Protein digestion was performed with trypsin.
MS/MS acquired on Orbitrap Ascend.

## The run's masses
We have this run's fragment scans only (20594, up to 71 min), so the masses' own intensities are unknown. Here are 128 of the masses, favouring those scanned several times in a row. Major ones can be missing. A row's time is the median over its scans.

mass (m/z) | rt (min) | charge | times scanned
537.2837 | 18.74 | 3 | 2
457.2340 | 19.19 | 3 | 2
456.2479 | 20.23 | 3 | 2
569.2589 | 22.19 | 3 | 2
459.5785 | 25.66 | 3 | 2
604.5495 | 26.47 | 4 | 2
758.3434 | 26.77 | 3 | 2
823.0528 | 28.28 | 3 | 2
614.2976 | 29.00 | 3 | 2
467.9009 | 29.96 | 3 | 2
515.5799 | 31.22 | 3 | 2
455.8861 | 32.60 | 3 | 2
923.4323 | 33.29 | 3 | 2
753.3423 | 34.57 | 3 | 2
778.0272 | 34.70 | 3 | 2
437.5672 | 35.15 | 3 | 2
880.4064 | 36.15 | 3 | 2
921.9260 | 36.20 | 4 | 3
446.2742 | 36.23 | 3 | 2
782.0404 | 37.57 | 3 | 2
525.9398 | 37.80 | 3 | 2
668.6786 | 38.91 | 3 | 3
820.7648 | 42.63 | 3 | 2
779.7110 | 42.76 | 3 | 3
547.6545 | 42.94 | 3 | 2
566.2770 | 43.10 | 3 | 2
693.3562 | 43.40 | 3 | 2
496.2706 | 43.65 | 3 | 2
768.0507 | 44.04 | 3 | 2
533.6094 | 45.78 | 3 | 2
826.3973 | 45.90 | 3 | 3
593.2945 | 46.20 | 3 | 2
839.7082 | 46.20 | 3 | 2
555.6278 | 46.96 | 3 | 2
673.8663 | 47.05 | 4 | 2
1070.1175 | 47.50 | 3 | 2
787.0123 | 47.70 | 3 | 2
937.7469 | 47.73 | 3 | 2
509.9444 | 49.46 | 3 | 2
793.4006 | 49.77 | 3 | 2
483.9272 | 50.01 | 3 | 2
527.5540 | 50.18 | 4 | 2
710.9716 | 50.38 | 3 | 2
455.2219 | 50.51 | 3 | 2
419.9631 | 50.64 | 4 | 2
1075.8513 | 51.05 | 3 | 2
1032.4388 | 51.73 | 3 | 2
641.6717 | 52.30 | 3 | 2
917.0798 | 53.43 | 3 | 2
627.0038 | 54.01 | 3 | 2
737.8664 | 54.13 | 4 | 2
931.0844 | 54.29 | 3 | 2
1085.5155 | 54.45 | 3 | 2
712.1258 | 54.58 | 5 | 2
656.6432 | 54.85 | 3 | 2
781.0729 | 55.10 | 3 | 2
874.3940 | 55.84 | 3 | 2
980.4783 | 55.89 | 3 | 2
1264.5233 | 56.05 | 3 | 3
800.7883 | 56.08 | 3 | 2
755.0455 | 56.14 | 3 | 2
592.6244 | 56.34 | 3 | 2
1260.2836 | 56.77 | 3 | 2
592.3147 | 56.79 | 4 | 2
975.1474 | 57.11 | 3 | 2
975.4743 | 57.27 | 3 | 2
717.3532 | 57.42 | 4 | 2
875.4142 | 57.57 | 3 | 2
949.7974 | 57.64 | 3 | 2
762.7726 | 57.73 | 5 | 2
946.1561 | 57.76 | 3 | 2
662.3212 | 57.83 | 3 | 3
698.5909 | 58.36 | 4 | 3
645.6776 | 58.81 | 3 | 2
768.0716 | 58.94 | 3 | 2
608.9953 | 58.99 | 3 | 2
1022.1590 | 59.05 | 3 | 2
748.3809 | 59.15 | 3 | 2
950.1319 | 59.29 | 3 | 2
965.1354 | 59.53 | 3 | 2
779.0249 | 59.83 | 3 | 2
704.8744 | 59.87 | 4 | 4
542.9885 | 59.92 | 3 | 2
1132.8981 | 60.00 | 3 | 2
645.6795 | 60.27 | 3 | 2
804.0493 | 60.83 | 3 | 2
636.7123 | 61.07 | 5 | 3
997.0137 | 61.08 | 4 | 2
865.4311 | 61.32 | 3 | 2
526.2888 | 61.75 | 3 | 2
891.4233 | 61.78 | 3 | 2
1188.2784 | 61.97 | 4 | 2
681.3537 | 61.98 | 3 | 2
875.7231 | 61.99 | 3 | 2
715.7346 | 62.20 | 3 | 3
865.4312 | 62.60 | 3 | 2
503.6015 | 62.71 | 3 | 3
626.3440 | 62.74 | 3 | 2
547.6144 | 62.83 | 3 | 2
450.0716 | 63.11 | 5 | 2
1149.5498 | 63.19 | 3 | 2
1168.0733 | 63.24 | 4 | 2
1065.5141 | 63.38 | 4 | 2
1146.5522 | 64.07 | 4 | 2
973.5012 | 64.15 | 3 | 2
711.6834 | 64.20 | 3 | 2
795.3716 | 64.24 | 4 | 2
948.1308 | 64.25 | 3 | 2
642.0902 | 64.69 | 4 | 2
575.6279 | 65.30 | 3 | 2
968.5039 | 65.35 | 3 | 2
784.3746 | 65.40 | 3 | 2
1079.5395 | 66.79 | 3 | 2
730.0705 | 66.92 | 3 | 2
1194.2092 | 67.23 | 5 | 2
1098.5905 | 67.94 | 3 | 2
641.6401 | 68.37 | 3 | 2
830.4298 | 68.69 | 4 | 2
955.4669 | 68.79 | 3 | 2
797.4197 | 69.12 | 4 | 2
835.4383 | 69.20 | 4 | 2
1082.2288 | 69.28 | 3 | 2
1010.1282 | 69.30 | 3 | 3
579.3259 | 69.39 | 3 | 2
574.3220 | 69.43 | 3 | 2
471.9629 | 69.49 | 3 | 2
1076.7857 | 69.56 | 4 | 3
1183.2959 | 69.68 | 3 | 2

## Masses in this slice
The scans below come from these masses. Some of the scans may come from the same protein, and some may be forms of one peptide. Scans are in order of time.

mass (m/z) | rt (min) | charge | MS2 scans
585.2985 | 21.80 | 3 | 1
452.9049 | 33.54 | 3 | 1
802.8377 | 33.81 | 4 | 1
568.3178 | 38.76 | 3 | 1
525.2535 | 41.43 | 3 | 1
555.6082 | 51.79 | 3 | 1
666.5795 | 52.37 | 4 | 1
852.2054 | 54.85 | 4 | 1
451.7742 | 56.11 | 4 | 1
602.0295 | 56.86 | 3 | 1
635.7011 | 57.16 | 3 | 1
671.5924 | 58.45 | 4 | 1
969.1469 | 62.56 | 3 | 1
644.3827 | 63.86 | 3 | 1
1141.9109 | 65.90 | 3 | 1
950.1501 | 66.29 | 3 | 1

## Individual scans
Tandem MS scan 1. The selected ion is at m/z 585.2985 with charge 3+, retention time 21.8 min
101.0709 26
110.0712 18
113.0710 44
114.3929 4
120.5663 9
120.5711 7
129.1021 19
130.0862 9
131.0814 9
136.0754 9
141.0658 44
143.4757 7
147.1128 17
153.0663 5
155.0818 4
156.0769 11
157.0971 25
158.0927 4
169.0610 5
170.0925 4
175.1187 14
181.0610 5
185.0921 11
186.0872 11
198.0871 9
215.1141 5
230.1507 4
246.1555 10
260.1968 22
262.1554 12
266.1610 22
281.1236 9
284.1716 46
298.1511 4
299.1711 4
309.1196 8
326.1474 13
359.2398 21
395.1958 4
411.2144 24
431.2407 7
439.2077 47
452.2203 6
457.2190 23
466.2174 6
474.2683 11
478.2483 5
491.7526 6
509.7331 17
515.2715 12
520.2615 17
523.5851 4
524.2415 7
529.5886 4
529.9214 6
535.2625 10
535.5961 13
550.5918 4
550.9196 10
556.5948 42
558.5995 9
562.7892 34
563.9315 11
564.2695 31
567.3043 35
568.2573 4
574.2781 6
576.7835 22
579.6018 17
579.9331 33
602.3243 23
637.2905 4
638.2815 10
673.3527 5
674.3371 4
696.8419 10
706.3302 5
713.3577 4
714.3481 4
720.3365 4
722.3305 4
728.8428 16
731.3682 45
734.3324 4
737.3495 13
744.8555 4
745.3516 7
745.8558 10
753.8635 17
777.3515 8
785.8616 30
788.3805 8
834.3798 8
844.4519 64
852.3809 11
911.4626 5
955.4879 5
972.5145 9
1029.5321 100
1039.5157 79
Annotation: no assignments
Best candidate: unidentified

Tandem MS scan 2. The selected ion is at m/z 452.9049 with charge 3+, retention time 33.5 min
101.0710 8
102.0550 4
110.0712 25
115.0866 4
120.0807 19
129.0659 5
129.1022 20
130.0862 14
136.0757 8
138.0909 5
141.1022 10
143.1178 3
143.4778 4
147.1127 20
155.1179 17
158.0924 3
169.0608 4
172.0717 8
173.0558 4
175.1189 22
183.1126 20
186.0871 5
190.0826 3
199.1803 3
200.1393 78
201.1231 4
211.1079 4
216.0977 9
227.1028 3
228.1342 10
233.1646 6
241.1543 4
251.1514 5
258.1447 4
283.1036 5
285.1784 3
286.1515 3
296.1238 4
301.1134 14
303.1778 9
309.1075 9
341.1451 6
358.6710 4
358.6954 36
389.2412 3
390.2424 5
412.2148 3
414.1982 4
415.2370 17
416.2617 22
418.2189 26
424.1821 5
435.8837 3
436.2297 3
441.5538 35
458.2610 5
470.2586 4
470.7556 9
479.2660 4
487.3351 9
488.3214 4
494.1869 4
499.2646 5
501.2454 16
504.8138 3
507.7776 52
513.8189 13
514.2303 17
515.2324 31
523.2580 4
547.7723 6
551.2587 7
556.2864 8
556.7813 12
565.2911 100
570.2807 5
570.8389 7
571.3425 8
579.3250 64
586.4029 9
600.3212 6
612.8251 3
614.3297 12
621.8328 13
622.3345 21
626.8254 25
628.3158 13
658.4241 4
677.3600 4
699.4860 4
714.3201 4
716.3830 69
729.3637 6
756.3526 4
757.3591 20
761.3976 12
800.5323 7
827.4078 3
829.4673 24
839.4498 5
Annotation: 175.1189 [y1 +R] | 303.1778 [y2 +Q] | 416.2617 [y3 +L] | 579.3250 [y4 +Y] | 716.3830 [y5 +H] | 358.6954 [y5 2+] | 829.4673 [y6 +I] | 415.2370 [y6 2+] | 479.2660 [y7 2+ +Q] | 507.7776 [y8 2+ +G] | 565.2911 [y9 2+ +D] | 621.8328 [y10 2+ +L] | 228.1342 [b2 +NL] | 158.0924 [y1-NH3] | 286.1515 [y2-NH3] | 470.7556 [y7-NH3 2+] | 499.2646 [y8-NH3 2+] | 556.2864 [y9-H2O 2+] | 556.7813 [y9-NH3 2+] | 612.8251 [y10-H2O 2+] | 211.1079 [b2-NH3] | 200.1393 [a2] | 173.0558 [DG internal] | 186.0871 [GQ internal] | 251.1514 [IH internal] | 301.1134 [DGQ internal] | 414.1982 [LDGQ internal] | 436.2297 [GQIH internal] | 101.0710 [Q immonium] | 110.0712 [H immonium] | 136.0757 [Y immonium]
Best candidate: NLDGQIHYLQR [confident]

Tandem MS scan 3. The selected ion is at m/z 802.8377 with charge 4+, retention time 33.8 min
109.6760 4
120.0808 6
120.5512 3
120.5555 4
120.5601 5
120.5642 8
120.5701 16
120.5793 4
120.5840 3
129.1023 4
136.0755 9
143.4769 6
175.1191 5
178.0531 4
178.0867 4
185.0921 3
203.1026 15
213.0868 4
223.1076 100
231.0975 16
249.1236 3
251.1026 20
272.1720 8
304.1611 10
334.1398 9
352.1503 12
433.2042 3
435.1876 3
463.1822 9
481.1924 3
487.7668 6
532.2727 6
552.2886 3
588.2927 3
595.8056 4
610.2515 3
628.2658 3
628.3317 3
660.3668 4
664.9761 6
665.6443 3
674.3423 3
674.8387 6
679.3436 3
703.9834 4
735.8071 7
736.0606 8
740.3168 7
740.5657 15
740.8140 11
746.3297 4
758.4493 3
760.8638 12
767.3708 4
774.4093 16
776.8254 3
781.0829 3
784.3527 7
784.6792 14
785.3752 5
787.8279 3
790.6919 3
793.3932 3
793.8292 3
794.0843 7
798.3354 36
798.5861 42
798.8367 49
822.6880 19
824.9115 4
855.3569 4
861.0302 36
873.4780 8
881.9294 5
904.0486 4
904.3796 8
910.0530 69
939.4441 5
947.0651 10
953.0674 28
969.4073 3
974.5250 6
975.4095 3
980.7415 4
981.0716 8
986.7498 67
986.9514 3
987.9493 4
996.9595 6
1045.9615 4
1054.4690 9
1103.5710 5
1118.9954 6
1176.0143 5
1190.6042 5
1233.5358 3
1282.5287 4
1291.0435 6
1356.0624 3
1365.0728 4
Annotation: 175.1191 [y1 +R] | 304.1611 [y2 +E] | 433.2042 [y3 +E] | 532.2727 [y4 +V] | 660.3668 [y5 +K] | 774.4093 [y6 +N] | 873.4780 [y7 +V] | 974.5250 [y8 +T] | 487.7668 [y8 2+] | 1103.5710 [y9 +E] | 552.2886 [y9 2+] | 1190.6042 [y10 +S] | 595.8056 [y10 2+] | 674.8387 [y12 2+ +SA] | 760.8638 [y14 2+ +GD] | 824.9115 [y15 2+ +K] | 881.9294 [y16 2+ +N] | 588.2927 [y16 3+] | 939.4441 [y17 2+ +D] | 996.9595 [y18 2+ +D] | 664.9761 [y18 3+] | 1054.4690 [y19 2+ +D] | 1118.9954 [y20 2+ +E] | 746.3297 [y20 3+] | 1176.0143 [y21 2+ +N] | 784.3527 [y21 3+] | 1233.5358 [y22 2+ +D] | 822.6880 [y22 3+] | 1291.0435 [y23 2+ +D] | 861.0302 [y23 3+] | 910.0530 [y24 3+ +F] | 953.0674 [y25 3+ +E] | 986.7498 [y26 3+ +T] | 740.3168 [y26 4+] | 781.0829 [y27 4+ +Y] | 251.1026 [b2 +SY] | 352.1503 [b3 +T] | 481.1924 [b4 +E] | 628.2658 [b5 +F] | 987.9493 [y18-H2O 2+] | 1045.9615 [y19-NH3 2+] | 1282.5287 [y23-NH3 2+] | 1356.0624 [y24-NH3 2+] | 334.1398 [b3-H2O] | 463.1822 [b4-H2O] | 610.2515 [b5-H2O] | 223.1076 [a2] | 798.3354 [p-H2O 4+] | 798.5861 [p-NH3 4+] | 203.1026 [TE-CO internal] | 213.0868 [TE-H2O internal] | 231.0975 [TE internal] | 120.0808 [F immonium] | 136.0755 [Y immonium] | 740.5657 [y26 4+ M+1] | 740.8140 [y26 4+ M+2] | 798.8367 [p-NH3 4+ M+1]
Best candidate: SYTEFDDNEDDDNKGDSASETVNKVEER [confident]

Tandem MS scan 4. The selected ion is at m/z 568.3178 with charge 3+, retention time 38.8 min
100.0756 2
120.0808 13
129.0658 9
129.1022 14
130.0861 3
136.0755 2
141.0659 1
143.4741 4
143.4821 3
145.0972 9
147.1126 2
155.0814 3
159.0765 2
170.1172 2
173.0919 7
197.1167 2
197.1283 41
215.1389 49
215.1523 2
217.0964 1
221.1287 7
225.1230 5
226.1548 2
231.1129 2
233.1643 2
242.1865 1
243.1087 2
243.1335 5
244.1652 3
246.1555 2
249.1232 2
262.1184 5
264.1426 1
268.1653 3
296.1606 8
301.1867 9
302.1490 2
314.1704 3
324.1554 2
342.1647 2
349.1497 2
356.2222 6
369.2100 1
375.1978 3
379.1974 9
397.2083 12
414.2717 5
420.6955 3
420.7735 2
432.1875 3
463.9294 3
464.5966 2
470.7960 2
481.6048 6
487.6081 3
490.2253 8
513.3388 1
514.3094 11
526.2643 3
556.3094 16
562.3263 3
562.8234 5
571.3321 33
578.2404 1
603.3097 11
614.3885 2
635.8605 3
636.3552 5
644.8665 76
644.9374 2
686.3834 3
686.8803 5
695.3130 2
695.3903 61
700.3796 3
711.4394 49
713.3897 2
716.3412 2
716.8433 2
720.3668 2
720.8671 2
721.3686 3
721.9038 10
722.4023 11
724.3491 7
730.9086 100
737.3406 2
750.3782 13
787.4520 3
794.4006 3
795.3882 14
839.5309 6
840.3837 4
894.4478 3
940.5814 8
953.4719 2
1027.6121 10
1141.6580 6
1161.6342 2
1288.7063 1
Annotation: 147.1126 [y1 +K] | 244.1652 [y2 +P] | 301.1867 [y3 +G] | 414.2717 [y4 +L] | 513.3388 [y5 +V] | 614.3885 [y6 +T] | 711.4394 [y7 +P] | 356.2222 [y7 2+] | 839.5309 [y8 +K] | 940.5814 [y9 +T] | 470.7960 [y9 2+] | 1027.6121 [y10 +S] | 514.3094 [y10 2+] | 1141.6580 [y11 +N] | 571.3321 [y11 2+] | 644.8665 [y12 2+ +F] | 695.3903 [y13 2+ +T] | 463.9294 [y13 3+] | 730.9086 [y14 2+ +A] | 487.6081 [y14 3+] | 787.4520 [y15 2+ +I] | 243.1335 [b2 +EI] | 314.1704 [b3 +A] | 129.1022 [y1-H2O] | 130.0861 [y1-NH3] | 226.1548 [y2-H2O] | 562.3263 [y11-H2O 2+] | 562.8234 [y11-NH3 2+] | 635.8605 [y12-H2O 2+] | 636.3552 [y12-NH3 2+] | 686.3834 [y13-H2O 2+] | 686.8803 [y13-NH3 2+] | 721.9038 [y14-H2O 2+] | 225.1230 [b2-H2O] | 296.1606 [b3-H2O] | 397.2083 [b4-H2O] | 215.1389 [a2] | 145.0972 [AT-CO internal] | 155.0814 [GP internal] | 173.0919 [AT internal] | 221.1287 [TF-CO internal] | 231.1129 [TF-H2O internal] | 249.1232 [TF internal] | 262.1184 [FN internal] | 268.1653 [LGP internal] | 349.1497 [FNS internal] | 120.0808 [F immonium] | 722.4023 [y14-H2O 2+ M+1]
Best candidate: EIATFNSTKPTVLGPK [confident]

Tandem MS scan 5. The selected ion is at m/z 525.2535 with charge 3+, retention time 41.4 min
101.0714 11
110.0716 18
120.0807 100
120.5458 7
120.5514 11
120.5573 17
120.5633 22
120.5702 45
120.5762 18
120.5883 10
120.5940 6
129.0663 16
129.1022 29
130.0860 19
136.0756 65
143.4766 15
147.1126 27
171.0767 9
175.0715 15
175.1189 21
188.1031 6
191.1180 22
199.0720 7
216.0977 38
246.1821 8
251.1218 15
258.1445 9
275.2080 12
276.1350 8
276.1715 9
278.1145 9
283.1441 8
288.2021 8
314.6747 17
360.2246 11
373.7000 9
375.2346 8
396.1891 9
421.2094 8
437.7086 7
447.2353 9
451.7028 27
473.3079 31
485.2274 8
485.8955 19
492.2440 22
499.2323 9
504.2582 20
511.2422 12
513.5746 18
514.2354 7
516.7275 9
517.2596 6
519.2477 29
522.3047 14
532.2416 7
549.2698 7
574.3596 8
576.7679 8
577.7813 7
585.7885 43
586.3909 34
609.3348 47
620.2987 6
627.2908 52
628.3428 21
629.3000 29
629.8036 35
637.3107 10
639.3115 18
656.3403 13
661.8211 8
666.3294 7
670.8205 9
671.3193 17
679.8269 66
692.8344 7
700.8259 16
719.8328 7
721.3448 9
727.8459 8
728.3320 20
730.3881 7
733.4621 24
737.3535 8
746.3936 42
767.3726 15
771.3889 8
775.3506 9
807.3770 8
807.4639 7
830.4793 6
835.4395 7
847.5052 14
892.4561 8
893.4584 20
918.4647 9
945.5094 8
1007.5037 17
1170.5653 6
Annotation: 175.1189 [y1 +R] | 288.2021 [y2 +I] | 375.2346 [y3 +S] | 522.3047 [y4 +F] | 609.3348 [y5 +S] | 746.3936 [y6 +H] | 373.7000 [y6 2+] | 893.4584 [y7 +F] | 447.2353 [y7 2+] | 1007.5037 [y8 +N] | 504.2582 [y8 2+] | 1170.5653 [y9 +Y] | 585.7885 [y9 2+] | 629.3000 [y10 2+ +S] | 679.8269 [y11 2+ +T] | 216.0977 [b2 +TN] | 620.2987 [y10-H2O 2+] | 670.8205 [y11-H2O 2+] | 671.3193 [y11-NH3 2+] | 727.8459 [y12-H2O 2+] | 728.3320 [y12-NH3 2+] | 199.0720 [b2-NH3] | 188.1031 [a2] | 519.2477 [p-H2O 3+] | 278.1145 [YN internal] | 110.0716 [H immonium] | 120.0807 [F immonium] | 136.0756 [Y immonium] | 629.8036 [y10 2+ M+1]
Best candidate: TNTSYNFHSFSIR [confident]

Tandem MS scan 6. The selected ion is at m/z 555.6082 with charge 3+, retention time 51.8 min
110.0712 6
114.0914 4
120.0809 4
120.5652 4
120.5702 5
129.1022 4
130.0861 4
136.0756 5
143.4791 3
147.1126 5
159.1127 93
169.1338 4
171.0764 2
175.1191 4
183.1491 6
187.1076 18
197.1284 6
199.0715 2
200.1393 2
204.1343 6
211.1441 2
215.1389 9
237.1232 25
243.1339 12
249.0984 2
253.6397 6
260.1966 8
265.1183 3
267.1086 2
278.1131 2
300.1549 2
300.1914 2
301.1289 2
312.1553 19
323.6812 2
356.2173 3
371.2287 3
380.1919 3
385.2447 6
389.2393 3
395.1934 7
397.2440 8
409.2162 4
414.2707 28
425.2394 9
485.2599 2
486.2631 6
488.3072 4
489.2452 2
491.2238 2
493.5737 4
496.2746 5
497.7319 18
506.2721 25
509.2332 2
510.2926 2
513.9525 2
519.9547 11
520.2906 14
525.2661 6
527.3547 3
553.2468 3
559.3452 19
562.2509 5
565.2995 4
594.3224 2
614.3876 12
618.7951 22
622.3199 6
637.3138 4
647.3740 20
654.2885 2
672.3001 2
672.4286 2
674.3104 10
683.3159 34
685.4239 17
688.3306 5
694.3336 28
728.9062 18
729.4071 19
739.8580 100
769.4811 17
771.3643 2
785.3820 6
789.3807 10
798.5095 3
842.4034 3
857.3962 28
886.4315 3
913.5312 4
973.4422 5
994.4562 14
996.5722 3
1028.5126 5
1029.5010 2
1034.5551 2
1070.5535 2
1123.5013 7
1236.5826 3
Annotation: 175.1191 [y1 +R] | 409.2162 [y3 +FS] | 506.2721 [y4 +P] | 253.6397 [y4 2+] | 637.3138 [y5 +M] | 694.3336 [y6 +G] | 857.3962 [y7 +Y] | 994.4562 [y8 +H] | 497.7319 [y8 2+] | 1123.5013 [y9 +E] | 562.2509 [y9 2+] | 1236.5826 [y10 +L] | 618.7951 [y10 2+] | 683.3159 [y11 2+ +E] | 739.8580 [y12 2+ +I] | 493.5737 [y12 3+] | 187.1076 [b2 +SV] | 300.1914 [b3 +I] | 1028.5126 [b9] | 489.2452 [y4-NH3] | 553.2468 [y9-H2O 2+] | 674.3104 [y11-H2O 2+] | 159.1127 [a2] | 215.1389 [IE-CO internal] | 243.1339 [IE internal] | 249.0984 [EH-H2O internal] | 267.1086 [EH internal] | 301.1289 [HY internal] | 356.2173 [IEL internal] | 380.1919 [LEH internal] | 485.2599 [IELE internal] | 509.2332 [ELEH internal] | 110.0712 [H immonium] | 120.0809 [F immonium] | 136.0756 [Y immonium]
Best candidate: SVIELEHYGMPFSR [confident]

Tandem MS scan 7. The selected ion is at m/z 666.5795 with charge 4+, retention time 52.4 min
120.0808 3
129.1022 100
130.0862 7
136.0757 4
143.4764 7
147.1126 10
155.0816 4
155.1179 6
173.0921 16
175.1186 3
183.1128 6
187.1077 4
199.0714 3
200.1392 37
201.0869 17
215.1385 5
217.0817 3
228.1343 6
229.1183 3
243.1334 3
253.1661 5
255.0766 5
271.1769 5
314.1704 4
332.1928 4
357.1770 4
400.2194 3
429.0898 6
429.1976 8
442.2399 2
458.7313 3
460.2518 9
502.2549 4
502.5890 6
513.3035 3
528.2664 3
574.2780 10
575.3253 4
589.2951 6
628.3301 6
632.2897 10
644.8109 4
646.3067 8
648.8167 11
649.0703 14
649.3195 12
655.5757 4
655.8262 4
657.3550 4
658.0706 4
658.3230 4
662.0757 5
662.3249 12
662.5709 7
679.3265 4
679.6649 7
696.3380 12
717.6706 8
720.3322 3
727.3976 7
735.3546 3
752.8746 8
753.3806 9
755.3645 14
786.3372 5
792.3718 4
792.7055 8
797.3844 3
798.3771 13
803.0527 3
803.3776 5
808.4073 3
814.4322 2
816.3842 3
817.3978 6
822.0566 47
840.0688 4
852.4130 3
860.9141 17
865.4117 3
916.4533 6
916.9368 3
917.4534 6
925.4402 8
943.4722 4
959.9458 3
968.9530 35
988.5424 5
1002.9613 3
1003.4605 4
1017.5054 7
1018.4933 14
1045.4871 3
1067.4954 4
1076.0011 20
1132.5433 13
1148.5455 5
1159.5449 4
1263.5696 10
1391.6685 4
Annotation: no assignments
Best candidate: unknown

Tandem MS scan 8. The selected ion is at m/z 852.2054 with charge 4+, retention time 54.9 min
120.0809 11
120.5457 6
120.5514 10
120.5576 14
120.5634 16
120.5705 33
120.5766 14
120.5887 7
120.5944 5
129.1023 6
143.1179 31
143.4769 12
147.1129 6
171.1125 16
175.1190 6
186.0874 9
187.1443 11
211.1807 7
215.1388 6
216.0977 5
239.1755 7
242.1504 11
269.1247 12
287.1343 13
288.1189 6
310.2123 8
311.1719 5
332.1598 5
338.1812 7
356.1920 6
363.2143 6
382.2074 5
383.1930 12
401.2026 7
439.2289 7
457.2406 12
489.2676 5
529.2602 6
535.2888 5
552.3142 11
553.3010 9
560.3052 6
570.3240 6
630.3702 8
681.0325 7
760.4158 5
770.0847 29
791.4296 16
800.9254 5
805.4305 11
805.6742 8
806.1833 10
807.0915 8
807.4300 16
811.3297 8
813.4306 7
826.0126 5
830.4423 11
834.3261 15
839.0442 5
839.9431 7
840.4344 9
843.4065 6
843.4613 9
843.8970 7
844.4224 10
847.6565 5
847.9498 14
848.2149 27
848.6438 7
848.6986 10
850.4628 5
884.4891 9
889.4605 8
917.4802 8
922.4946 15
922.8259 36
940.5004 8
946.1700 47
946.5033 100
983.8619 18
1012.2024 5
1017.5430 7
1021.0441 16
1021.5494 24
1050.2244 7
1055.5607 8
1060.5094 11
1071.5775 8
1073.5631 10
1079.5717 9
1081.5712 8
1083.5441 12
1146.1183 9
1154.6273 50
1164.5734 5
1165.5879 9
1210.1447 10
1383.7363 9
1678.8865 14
Annotation: 147.1129 [y1 +K] | 489.2676 [y4 +NLD] | 560.3052 [y5 +A] | 760.4158 [y7 +SI] | 889.4605 [y8 +E] | 1083.5441 [y10 +GH] | 1678.8865 [y16] | 839.9431 [y16 2+] | 1021.0441 [y19 2+ +PHK] | 681.0325 [y19 3+] | 1154.6273 [y22 2+ +PGL] | 770.0847 [y22 3+] | 850.4628 [y24 3+ +LQ] | 922.4946 [y26 3+ +DT] | 946.1700 [y27 3+ +A] | 983.8619 [y28 3+ +I] | 1017.5430 [y29 3+ +T] | 1055.5607 [y30 3+ +N] | 171.1125 [b2 +AV] | 242.1504 [b3 +A] | 356.1920 [b4 +N] | 457.2406 [b5 +T] | 570.3240 [b6 +I] | 129.1023 [y1-H2O] | 1146.1183 [y22-NH3 2+] | 1210.1447 [y23-NH3 2+] | 338.1812 [b4-H2O] | 439.2289 [b5-H2O] | 552.3142 [b6-H2O] | 553.3010 [b6-NH3] | 143.1179 [a2] | 847.9498 [p-NH3 4+] | 269.1247 [ANT-H2O internal] | 287.1343 [ANT internal] | 288.1189 [ADT internal] | 363.2143 [PHK internal] | 401.2026 [TIAD internal] | 630.3702 [PGLPHK internal] | 922.8259 [y26 3+ M+1] | 946.5033 [y27 3+ M+1] | 1021.5494 [y19 2+ M+1]
Best candidate: AVANTIADTLQPGLPHKPLASNIGHESIANLDK [confident]

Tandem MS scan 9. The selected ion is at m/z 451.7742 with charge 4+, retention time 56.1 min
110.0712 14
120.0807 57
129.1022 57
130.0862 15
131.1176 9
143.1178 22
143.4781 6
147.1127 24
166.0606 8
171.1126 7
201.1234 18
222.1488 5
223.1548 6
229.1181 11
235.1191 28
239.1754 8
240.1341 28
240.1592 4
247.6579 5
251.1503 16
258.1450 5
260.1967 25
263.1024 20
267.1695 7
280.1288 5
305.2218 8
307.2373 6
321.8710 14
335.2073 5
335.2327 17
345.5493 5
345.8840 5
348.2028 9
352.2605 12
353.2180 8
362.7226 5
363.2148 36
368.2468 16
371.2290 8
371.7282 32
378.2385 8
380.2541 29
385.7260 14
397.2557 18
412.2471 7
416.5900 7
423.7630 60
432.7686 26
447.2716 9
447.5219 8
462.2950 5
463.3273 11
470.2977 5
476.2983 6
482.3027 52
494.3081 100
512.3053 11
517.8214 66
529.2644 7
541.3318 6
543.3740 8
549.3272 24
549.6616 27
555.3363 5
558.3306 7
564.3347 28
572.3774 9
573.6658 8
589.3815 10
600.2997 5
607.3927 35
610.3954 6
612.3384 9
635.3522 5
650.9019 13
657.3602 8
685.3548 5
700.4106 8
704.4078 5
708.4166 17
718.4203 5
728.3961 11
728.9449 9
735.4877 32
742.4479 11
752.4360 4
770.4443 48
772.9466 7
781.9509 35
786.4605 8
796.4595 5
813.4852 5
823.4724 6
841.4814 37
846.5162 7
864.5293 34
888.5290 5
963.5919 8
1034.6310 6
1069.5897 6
Annotation: 147.1127 [y1 +K] | 260.1967 [y2 +L] | 607.3927 [y5 +PHI] | 1034.6310 [y9] | 517.8214 [y9 2+] | 345.5493 [y9 3+] | 657.3602 [b6] | 770.4443 [b7 +I] | 385.7260 [b7 2+] | 772.9466 [b14 2+] | 129.1022 [y1-H2O] | 130.0862 [y1-NH3] | 735.4877 [y13-H2O 2+] | 752.4360 [b7-H2O] | 742.4479 [a7] | 447.2716 [p-H2O 4+] | 447.5219 [p-NH3 4+] | 348.2028 [LPH internal] | 110.0712 [H immonium] | 345.8840 [y9 3+ M+1]
Best candidate: [Carbamidomethyl]-SGDKVLILSNLPHILK [doubtful]; or SGDK[Carbamidomethyl]VLILSNLPHILK [doubtful]
Too few site-determining ions to place the modification firmly.

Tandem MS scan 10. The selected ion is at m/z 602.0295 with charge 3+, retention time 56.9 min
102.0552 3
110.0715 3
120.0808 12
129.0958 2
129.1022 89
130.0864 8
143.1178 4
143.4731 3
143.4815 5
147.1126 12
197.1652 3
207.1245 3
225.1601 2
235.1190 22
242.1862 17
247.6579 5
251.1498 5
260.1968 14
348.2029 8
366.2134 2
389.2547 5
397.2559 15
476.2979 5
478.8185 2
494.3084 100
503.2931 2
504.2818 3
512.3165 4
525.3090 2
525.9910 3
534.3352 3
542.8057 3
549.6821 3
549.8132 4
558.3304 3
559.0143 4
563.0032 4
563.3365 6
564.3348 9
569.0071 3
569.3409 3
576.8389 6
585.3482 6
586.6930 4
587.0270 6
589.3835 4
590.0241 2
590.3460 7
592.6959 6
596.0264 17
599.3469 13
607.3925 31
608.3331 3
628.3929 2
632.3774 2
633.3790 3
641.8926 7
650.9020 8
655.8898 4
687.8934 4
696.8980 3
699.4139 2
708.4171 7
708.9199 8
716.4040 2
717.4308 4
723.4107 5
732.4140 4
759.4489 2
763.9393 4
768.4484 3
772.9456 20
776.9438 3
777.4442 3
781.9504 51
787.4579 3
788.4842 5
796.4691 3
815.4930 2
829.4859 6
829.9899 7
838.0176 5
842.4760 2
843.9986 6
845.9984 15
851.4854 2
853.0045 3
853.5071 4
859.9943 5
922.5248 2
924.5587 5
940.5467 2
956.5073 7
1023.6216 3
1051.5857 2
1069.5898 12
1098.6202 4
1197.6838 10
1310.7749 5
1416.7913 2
Annotation: 147.1126 [y1 +K] | 260.1968 [y2 +L] | 607.3925 [y5 +PHI] | 542.8057 [b10 2+] | 1197.6838 [b11 +L] | 599.3469 [b11 2+] | 716.4040 [b13 2+ +PH] | 772.9456 [b14 2+ +I] | 829.4859 [b15 2+ +L] | 129.1022 [y1-H2O] | 130.0864 [y1-NH3] | 242.1862 [y2-H2O] | 590.3460 [b11-H2O 2+] | 763.9393 [b14-H2O 2+] | 596.0264 [p-H2O 3+] | 110.0715 [H immonium] | 829.9899 [b15 2+ M+1]
Best candidate: SGDK[Carbamidomethyl]VLILSNLPHILK [doubtful]; or [Carbamidomethyl]-SGDKVLILSNLPHILK [doubtful]; or SGD[Carbamidomethyl]KVLILSNLPHILK [doubtful]
Too few site-determining ions to place the modification firmly.

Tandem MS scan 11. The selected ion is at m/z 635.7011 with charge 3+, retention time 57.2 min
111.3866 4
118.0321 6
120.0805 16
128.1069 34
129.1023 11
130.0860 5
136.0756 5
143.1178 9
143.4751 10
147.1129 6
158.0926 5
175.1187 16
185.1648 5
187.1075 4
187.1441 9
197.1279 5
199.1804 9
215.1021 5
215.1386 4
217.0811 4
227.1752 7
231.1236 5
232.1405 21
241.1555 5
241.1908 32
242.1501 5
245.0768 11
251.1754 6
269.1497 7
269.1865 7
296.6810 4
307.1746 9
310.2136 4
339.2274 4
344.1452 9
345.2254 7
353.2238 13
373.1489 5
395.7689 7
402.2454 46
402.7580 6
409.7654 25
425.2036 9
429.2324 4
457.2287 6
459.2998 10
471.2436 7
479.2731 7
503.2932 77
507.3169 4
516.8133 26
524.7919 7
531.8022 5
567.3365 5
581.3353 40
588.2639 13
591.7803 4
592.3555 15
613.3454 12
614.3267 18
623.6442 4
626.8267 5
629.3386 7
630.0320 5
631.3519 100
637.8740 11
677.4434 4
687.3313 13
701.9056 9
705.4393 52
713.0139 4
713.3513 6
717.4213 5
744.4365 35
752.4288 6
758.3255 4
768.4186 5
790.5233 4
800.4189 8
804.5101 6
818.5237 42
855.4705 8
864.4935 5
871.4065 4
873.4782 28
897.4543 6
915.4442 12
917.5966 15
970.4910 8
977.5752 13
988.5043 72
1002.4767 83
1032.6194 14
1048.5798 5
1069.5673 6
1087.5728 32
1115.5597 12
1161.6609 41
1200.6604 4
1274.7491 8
Annotation: 175.1187 [y1 +R] | 232.1405 [y2 +G] | 345.2254 [y3 +I] | 402.2454 [y4 +G] | 503.2932 [y5 +T] | 631.3519 [y6 +Q] | 744.4365 [y7 +I] | 873.4782 [y8 +E] | 988.5043 [y9 +D] | 1087.5728 [y10 +V] | 1200.6604 [y11 +I] | 479.2731 [b4] | 592.3555 [b5 +L] | 296.6810 [b5 2+] | 705.4393 [b6 +L] | 353.2238 [b6 2+] | 818.5237 [b7 +I] | 409.7654 [b7 2+] | 917.5966 [b8 +V] | 459.2998 [b8 2+] | 1032.6194 [b9 +D] | 516.8133 [b9 2+] | 1161.6609 [b10 +E] | 581.3353 [b10 2+] | 1274.7491 [b11 +I] | 637.8740 [b11 2+] | 701.9056 [b12 2+ +Q] | 752.4288 [b13 2+ +T] | 158.0926 [y1-NH3] | 613.3454 [y6-H2O] | 614.3267 [y6-NH3] | 307.1746 [y6-H2O 2+] | 855.4705 [y8-H2O] | 970.4910 [y9-H2O] | 1069.5673 [y10-H2O] | 677.4434 [a6] | 630.0320 [p-NH3 3+] | 187.1075 [VD-CO internal] | 199.1804 [LL-CO internal] | 215.1021 [VD internal] | 217.0811 [DE-CO internal] | 227.1752 [LL internal] | 242.1501 [IQ internal] | 245.0768 [DE internal] | 344.1452 [VDE internal] | 457.2287 [IVDE internal]
Best candidate: KHNVLLIVDEIQTGIGR [confident]

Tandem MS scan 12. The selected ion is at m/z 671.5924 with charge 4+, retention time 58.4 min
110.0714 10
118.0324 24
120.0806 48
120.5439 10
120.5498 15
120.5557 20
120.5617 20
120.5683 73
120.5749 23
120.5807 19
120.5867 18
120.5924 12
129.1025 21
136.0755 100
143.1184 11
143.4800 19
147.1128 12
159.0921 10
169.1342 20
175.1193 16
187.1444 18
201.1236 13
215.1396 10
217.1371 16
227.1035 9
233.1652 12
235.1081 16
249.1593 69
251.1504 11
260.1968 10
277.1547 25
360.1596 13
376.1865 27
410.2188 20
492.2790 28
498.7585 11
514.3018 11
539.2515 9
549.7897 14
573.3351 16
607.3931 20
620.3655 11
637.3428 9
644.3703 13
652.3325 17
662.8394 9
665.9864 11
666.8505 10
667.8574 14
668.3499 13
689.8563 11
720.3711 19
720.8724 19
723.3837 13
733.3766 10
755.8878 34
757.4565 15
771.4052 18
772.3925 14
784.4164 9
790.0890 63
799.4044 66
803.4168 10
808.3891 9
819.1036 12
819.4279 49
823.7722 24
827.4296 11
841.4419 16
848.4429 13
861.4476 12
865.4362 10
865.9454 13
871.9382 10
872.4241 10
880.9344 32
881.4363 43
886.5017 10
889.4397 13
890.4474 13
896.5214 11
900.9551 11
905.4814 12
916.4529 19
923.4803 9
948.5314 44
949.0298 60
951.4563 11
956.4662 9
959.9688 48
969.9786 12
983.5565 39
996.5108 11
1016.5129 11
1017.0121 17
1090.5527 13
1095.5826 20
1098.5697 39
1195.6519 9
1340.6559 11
Annotation: 147.1128 [y1 +K] | 260.1968 [y2 +I] | 187.1444 [y3 2+ +I] | 607.3931 [y5 +PH] | 1098.5697 [y9] | 549.7897 [y9 2+] | 1340.6559 [y11 +NQ] | 720.3711 [y12 2+ +V] | 755.8878 [y13 2+ +A] | 799.4044 [y14 2+ +S] | 880.9344 [y15 2+ +Y] | 916.4529 [y16 2+ +A] | 959.9688 [y17 2+ +S] | 1016.5129 [y18 2+ +L] | 277.1547 [b2 +LY] | 652.3325 [b5 +LDF] | 923.4803 [b8 +LSA] | 890.4474 [b16 2+] | 129.1025 [y1-H2O] | 871.9382 [y15-H2O 2+] | 872.4241 [y15-NH3 2+] | 951.4563 [y17-NH3 2+] | 905.4814 [b8-H2O] | 881.4363 [b16-H2O 2+] | 249.1593 [a2] | 376.1865 [LDF internal] | 539.2515 [YLDF internal] | 110.0714 [H immonium] | 120.0806 [F immonium] | 136.0755 [Y immonium] | 720.8724 [y12 2+ M+1] | 1017.0121 [y18 2+ M+1]
Best candidate: LYLDFLSAYSAVNQGHC[Carbamidomethyl]HPHIIK [confident]

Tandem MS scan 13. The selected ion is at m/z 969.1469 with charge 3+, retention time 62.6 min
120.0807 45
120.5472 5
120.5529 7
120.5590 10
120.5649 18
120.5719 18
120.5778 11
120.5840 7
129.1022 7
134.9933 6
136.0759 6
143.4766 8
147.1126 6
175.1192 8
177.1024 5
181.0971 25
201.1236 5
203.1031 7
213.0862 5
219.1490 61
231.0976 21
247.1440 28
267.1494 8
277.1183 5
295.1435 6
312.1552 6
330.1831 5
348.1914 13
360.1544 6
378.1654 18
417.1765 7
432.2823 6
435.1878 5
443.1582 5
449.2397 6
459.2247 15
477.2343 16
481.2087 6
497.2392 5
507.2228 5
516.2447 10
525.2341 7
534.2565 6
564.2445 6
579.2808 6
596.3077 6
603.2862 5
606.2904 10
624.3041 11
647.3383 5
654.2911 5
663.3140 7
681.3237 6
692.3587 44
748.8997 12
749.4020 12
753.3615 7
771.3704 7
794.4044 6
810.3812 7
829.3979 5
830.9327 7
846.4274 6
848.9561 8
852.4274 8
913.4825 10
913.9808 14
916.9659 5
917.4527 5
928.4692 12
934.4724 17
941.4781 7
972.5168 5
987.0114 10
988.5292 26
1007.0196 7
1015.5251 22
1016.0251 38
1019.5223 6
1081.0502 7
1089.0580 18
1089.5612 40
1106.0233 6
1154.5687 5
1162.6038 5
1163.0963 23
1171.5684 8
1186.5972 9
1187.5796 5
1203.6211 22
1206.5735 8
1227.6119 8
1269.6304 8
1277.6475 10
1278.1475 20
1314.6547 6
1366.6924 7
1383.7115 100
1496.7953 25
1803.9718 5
Annotation: no assignments
Best candidate: no confident match

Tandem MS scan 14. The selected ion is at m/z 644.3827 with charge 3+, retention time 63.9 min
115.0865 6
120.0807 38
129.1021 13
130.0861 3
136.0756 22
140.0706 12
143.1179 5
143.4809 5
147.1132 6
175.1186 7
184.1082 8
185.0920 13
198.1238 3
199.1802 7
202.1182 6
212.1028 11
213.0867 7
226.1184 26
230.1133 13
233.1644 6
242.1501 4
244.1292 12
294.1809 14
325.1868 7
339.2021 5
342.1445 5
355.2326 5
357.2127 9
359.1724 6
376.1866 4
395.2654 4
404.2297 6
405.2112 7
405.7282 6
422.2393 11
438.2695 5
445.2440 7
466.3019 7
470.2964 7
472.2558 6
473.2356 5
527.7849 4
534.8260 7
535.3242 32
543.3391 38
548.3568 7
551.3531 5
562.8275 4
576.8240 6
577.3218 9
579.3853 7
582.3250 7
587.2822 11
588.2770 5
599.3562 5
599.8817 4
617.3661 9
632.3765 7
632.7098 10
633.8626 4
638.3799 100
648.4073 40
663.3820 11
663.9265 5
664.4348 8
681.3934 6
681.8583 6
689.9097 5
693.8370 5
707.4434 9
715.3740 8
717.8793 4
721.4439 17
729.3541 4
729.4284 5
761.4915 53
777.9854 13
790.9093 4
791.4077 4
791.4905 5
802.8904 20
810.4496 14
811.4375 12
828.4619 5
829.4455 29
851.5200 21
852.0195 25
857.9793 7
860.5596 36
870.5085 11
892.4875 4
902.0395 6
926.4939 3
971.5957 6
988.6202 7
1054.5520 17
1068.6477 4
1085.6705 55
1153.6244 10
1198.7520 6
Annotation: 147.1132 [y1 +K] | 294.1809 [y2 +F] | 422.2393 [y3 +Q] | 535.3242 [y4 +I] | 648.4073 [y5 +L] | 761.4915 [y6 +L] | 860.5596 [y7 +V] | 988.6202 [y8 +Q] | 1085.6705 [y9 +P] | 543.3391 [y9 2+] | 1198.7520 [y10 +L] | 599.8817 [y10 2+] | 663.9265 [y11 2+ +K] | 721.4439 [y12 2+ +D] | 777.9854 [y13 2+ +I] | 851.5200 [y14 2+ +F] | 902.0395 [y15 2+ +T] | 230.1133 [b2 +QT] | 129.1021 [y1-H2O] | 130.0861 [y1-NH3] | 404.2297 [y3-H2O] | 405.2112 [y3-NH3] | 971.5957 [y8-NH3] | 1068.6477 [y9-NH3] | 534.8260 [y9-NH3 2+] | 212.1028 [b2-H2O] | 213.0867 [b2-NH3] | 359.1724 [b3-H2O] | 472.2558 [b4-H2O] | 473.2356 [b4-NH3] | 587.2822 [b5-H2O] | 715.3740 [b6-H2O] | 828.4619 [b7-H2O] | 829.4455 [b7-NH3] | 926.4939 [b8-NH3] | 1054.5520 [b9-NH3] | 527.7849 [b9-NH3 2+] | 1153.6244 [b10-NH3] | 576.8240 [b10-H2O 2+] | 577.3218 [b10-NH3 2+] | 633.8626 [b11-NH3 2+] | 689.9097 [b12-H2O 2+] | 202.1182 [a2] | 638.3799 [p-H2O 3+] | 198.1238 [PQ-CO internal] | 226.1184 [PQ internal] | 242.1501 [IQ internal] | 244.1292 [DK internal] | 325.1868 [PQV internal] | 339.2021 [LPQ internal] | 355.2326 [LIQ internal] | 357.2127 [IDK internal] | 376.1866 [FID internal] | 438.2695 [LPQV internal] | 470.2964 [IDKL internal] | 551.3531 [PQVLL internal] | 664.4348 [PQVLLI internal] | 120.0807 [F immonium] | 852.0195 [y14 2+ M+1]
Best candidate: QTFIDKLPQVLLIQFK [confident]

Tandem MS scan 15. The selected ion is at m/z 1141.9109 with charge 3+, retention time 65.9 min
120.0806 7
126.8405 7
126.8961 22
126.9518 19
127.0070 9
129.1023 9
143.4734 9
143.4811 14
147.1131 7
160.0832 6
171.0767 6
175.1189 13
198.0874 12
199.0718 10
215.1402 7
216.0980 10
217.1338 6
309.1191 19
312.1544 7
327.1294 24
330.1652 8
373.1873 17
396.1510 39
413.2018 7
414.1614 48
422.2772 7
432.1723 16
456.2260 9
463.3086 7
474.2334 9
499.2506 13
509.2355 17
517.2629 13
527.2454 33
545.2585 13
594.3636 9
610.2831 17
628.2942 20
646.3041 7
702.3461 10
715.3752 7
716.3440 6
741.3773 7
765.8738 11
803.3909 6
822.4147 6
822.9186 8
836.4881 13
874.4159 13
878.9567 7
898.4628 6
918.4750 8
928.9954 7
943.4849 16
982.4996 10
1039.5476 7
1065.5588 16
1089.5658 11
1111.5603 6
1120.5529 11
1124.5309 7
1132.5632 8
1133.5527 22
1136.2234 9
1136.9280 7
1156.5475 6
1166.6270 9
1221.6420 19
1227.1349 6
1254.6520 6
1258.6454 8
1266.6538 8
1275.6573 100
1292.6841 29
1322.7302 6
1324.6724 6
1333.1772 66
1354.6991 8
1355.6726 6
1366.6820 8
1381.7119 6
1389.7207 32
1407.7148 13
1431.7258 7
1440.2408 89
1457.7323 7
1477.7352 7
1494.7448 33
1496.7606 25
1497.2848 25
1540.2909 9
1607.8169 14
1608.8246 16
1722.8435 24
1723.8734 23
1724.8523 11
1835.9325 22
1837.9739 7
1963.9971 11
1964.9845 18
Annotation: 147.1131 [y1 +K] | 422.2772 [y3 +FK] | 594.3636 [y5 +TA] | 836.4881 [y7 +LE] | 1065.5588 [y9 +ND] | 1221.6420 [y11 +GV] | 1292.6841 [y12 +A] | 1407.7148 [y13 +D] | 1494.7448 [y14 +S] | 1607.8169 [y15 +I] | 1722.8435 [y16 +D] | 1835.9325 [y17 +L] | 918.4750 [y17 2+] | 1963.9971 [y18 +Q] | 982.4996 [y18 2+] | 1089.5658 [y20 2+ +TI] | 1227.1349 [y22 2+ +FQ] | 1275.6573 [y23 2+ +P] | 1333.1772 [y24 2+ +D] | 1389.7207 [y25 2+ +L] | 1440.2408 [y26 2+ +T] | 1540.2909 [y28 2+ +SI] | 432.1723 [b4] | 545.2585 [b5 +I] | 646.3041 [b6 +T] | 874.4159 [b8 +LD] | 129.1023 [y1-H2O] | 1477.7352 [y14-NH3] | 1266.6538 [y23-H2O 2+] | 1324.6724 [y24-NH3 2+] | 1431.7258 [y26-NH3 2+] | 199.0718 [b2-H2O] | 327.1294 [b3-H2O] | 414.1614 [b4-H2O] | 527.2454 [b5-H2O] | 628.2942 [b6-H2O] | 741.3773 [b7-H2O] | 517.2629 [a5] | 1136.2234 [p-NH3 3+] | 198.0874 [SQ-H2O internal] | 215.1402 [IT internal] | 216.0980 [SQ internal] | 312.1544 [TLD-H2O internal] | 330.1652 [TLD internal] | 373.1873 [PFQ internal] | 474.2334 [PFQT internal] | 715.3752 [PFQTIQ internal] | 120.0806 [F immonium] | 1608.8246 [y15 M+1] | 1964.9845 [y18 M+1]
Best candidate: ESQSITLDPFQTIQLDISDAGVNDLETAFKK [confident]

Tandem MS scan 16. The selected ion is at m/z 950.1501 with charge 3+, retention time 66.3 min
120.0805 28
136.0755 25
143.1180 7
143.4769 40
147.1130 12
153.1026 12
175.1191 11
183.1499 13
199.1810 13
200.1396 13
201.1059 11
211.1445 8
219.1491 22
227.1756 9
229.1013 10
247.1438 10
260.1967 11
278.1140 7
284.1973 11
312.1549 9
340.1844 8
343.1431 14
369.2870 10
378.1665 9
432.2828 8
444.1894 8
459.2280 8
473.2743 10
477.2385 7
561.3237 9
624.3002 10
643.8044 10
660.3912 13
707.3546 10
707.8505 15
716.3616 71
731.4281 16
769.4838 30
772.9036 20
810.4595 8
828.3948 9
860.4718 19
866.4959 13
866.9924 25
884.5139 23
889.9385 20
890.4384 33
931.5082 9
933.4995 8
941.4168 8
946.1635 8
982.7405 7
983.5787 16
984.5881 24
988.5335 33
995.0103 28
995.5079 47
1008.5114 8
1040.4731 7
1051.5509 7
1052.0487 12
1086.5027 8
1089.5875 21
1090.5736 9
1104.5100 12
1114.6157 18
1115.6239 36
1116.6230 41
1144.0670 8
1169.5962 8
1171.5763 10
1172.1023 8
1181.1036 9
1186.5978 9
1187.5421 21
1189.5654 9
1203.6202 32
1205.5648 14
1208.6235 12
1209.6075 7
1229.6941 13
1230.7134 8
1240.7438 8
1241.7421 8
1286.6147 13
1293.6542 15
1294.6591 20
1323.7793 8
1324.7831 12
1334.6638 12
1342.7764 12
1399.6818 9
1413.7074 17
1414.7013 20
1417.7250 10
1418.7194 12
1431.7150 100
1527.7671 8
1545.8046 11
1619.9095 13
Annotation: 147.1130 [y1 +K] | 260.1967 [y2 +L] | 432.2828 [y4 +TA] | 561.3237 [y5 +E] | 660.3912 [y6 +V] | 731.4281 [y7 +A] | 860.4718 [y8 +E] | 931.5082 [y9 +A] | 988.5335 [y10 +G] | 1089.5875 [y11 +T] | 1203.6202 [y12 +N] | 1334.6638 [y13 +M] | 1431.7150 [y14 +P] | 716.3616 [y14 2+] | 772.9036 [y15 2+ +L] | 1186.5978 [y22 2+] | 247.1438 [b2 +FV] | 477.2385 [b4 +TE] | 624.3002 [b5 +F] | 828.3948 [b7 +FG] | 1104.5100 [b9 +FE] | 1205.5648 [b10 +T] | 1413.7074 [y14-H2O] | 1414.7013 [y14-NH3] | 707.3546 [y14-H2O 2+] | 707.8505 [y14-NH3 2+] | 1527.7671 [y15-NH3] | 459.2280 [b4-H2O] | 1086.5027 [b9-H2O] | 1187.5421 [b10-H2O] | 1286.6147 [b11-H2O] | 1399.6818 [b12-H2O] | 219.1491 [a2] | 183.1499 [LP-CO internal] | 201.1059 [PM-CO internal] | 211.1445 [LP internal] | 229.1013 [PM internal] | 343.1431 [PMN internal] | 378.1665 [TEF internal] | 444.1894 [PMNT internal] | 120.0805 [F immonium]
Best candidate: FVTEFFGFETVLPMNTGAEAVETALK [fairly confident]

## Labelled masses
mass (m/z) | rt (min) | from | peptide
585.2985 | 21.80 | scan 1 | no label
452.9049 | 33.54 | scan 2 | NLDGQIHYLQR
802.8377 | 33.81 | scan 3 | SYTEFDDNEDDDNKGDSASETVNKVEER
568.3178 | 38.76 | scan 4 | EIATFNSTKPTVLGPK
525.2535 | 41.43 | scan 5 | TNTSYNFHSFSIR
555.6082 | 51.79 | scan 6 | SVIELEHYGMPFSR
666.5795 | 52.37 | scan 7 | no label
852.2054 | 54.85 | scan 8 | AVANTIADTLQPGLPHKPLASNIGHESIANLDK
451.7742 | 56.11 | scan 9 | [Carbamidomethyl]-SGDKVLILSNLPHILK (only a guess)
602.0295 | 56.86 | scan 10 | SGDK[Carbamidomethyl]VLILSNLPHILK (only a guess)
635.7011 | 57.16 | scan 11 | KHNVLLIVDEIQTGIGR
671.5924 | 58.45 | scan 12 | LYLDFLSAYSAVNQGHC[Carbamidomethyl]HPHIIK
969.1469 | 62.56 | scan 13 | no label
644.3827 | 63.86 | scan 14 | QTFIDKLPQVLLIQFK
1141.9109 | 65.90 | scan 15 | ESQSITLDPFQTIQLDISDAGVNDLETAFKK
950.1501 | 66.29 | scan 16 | FVTEFFGFETVLPMNTGAEAVETALK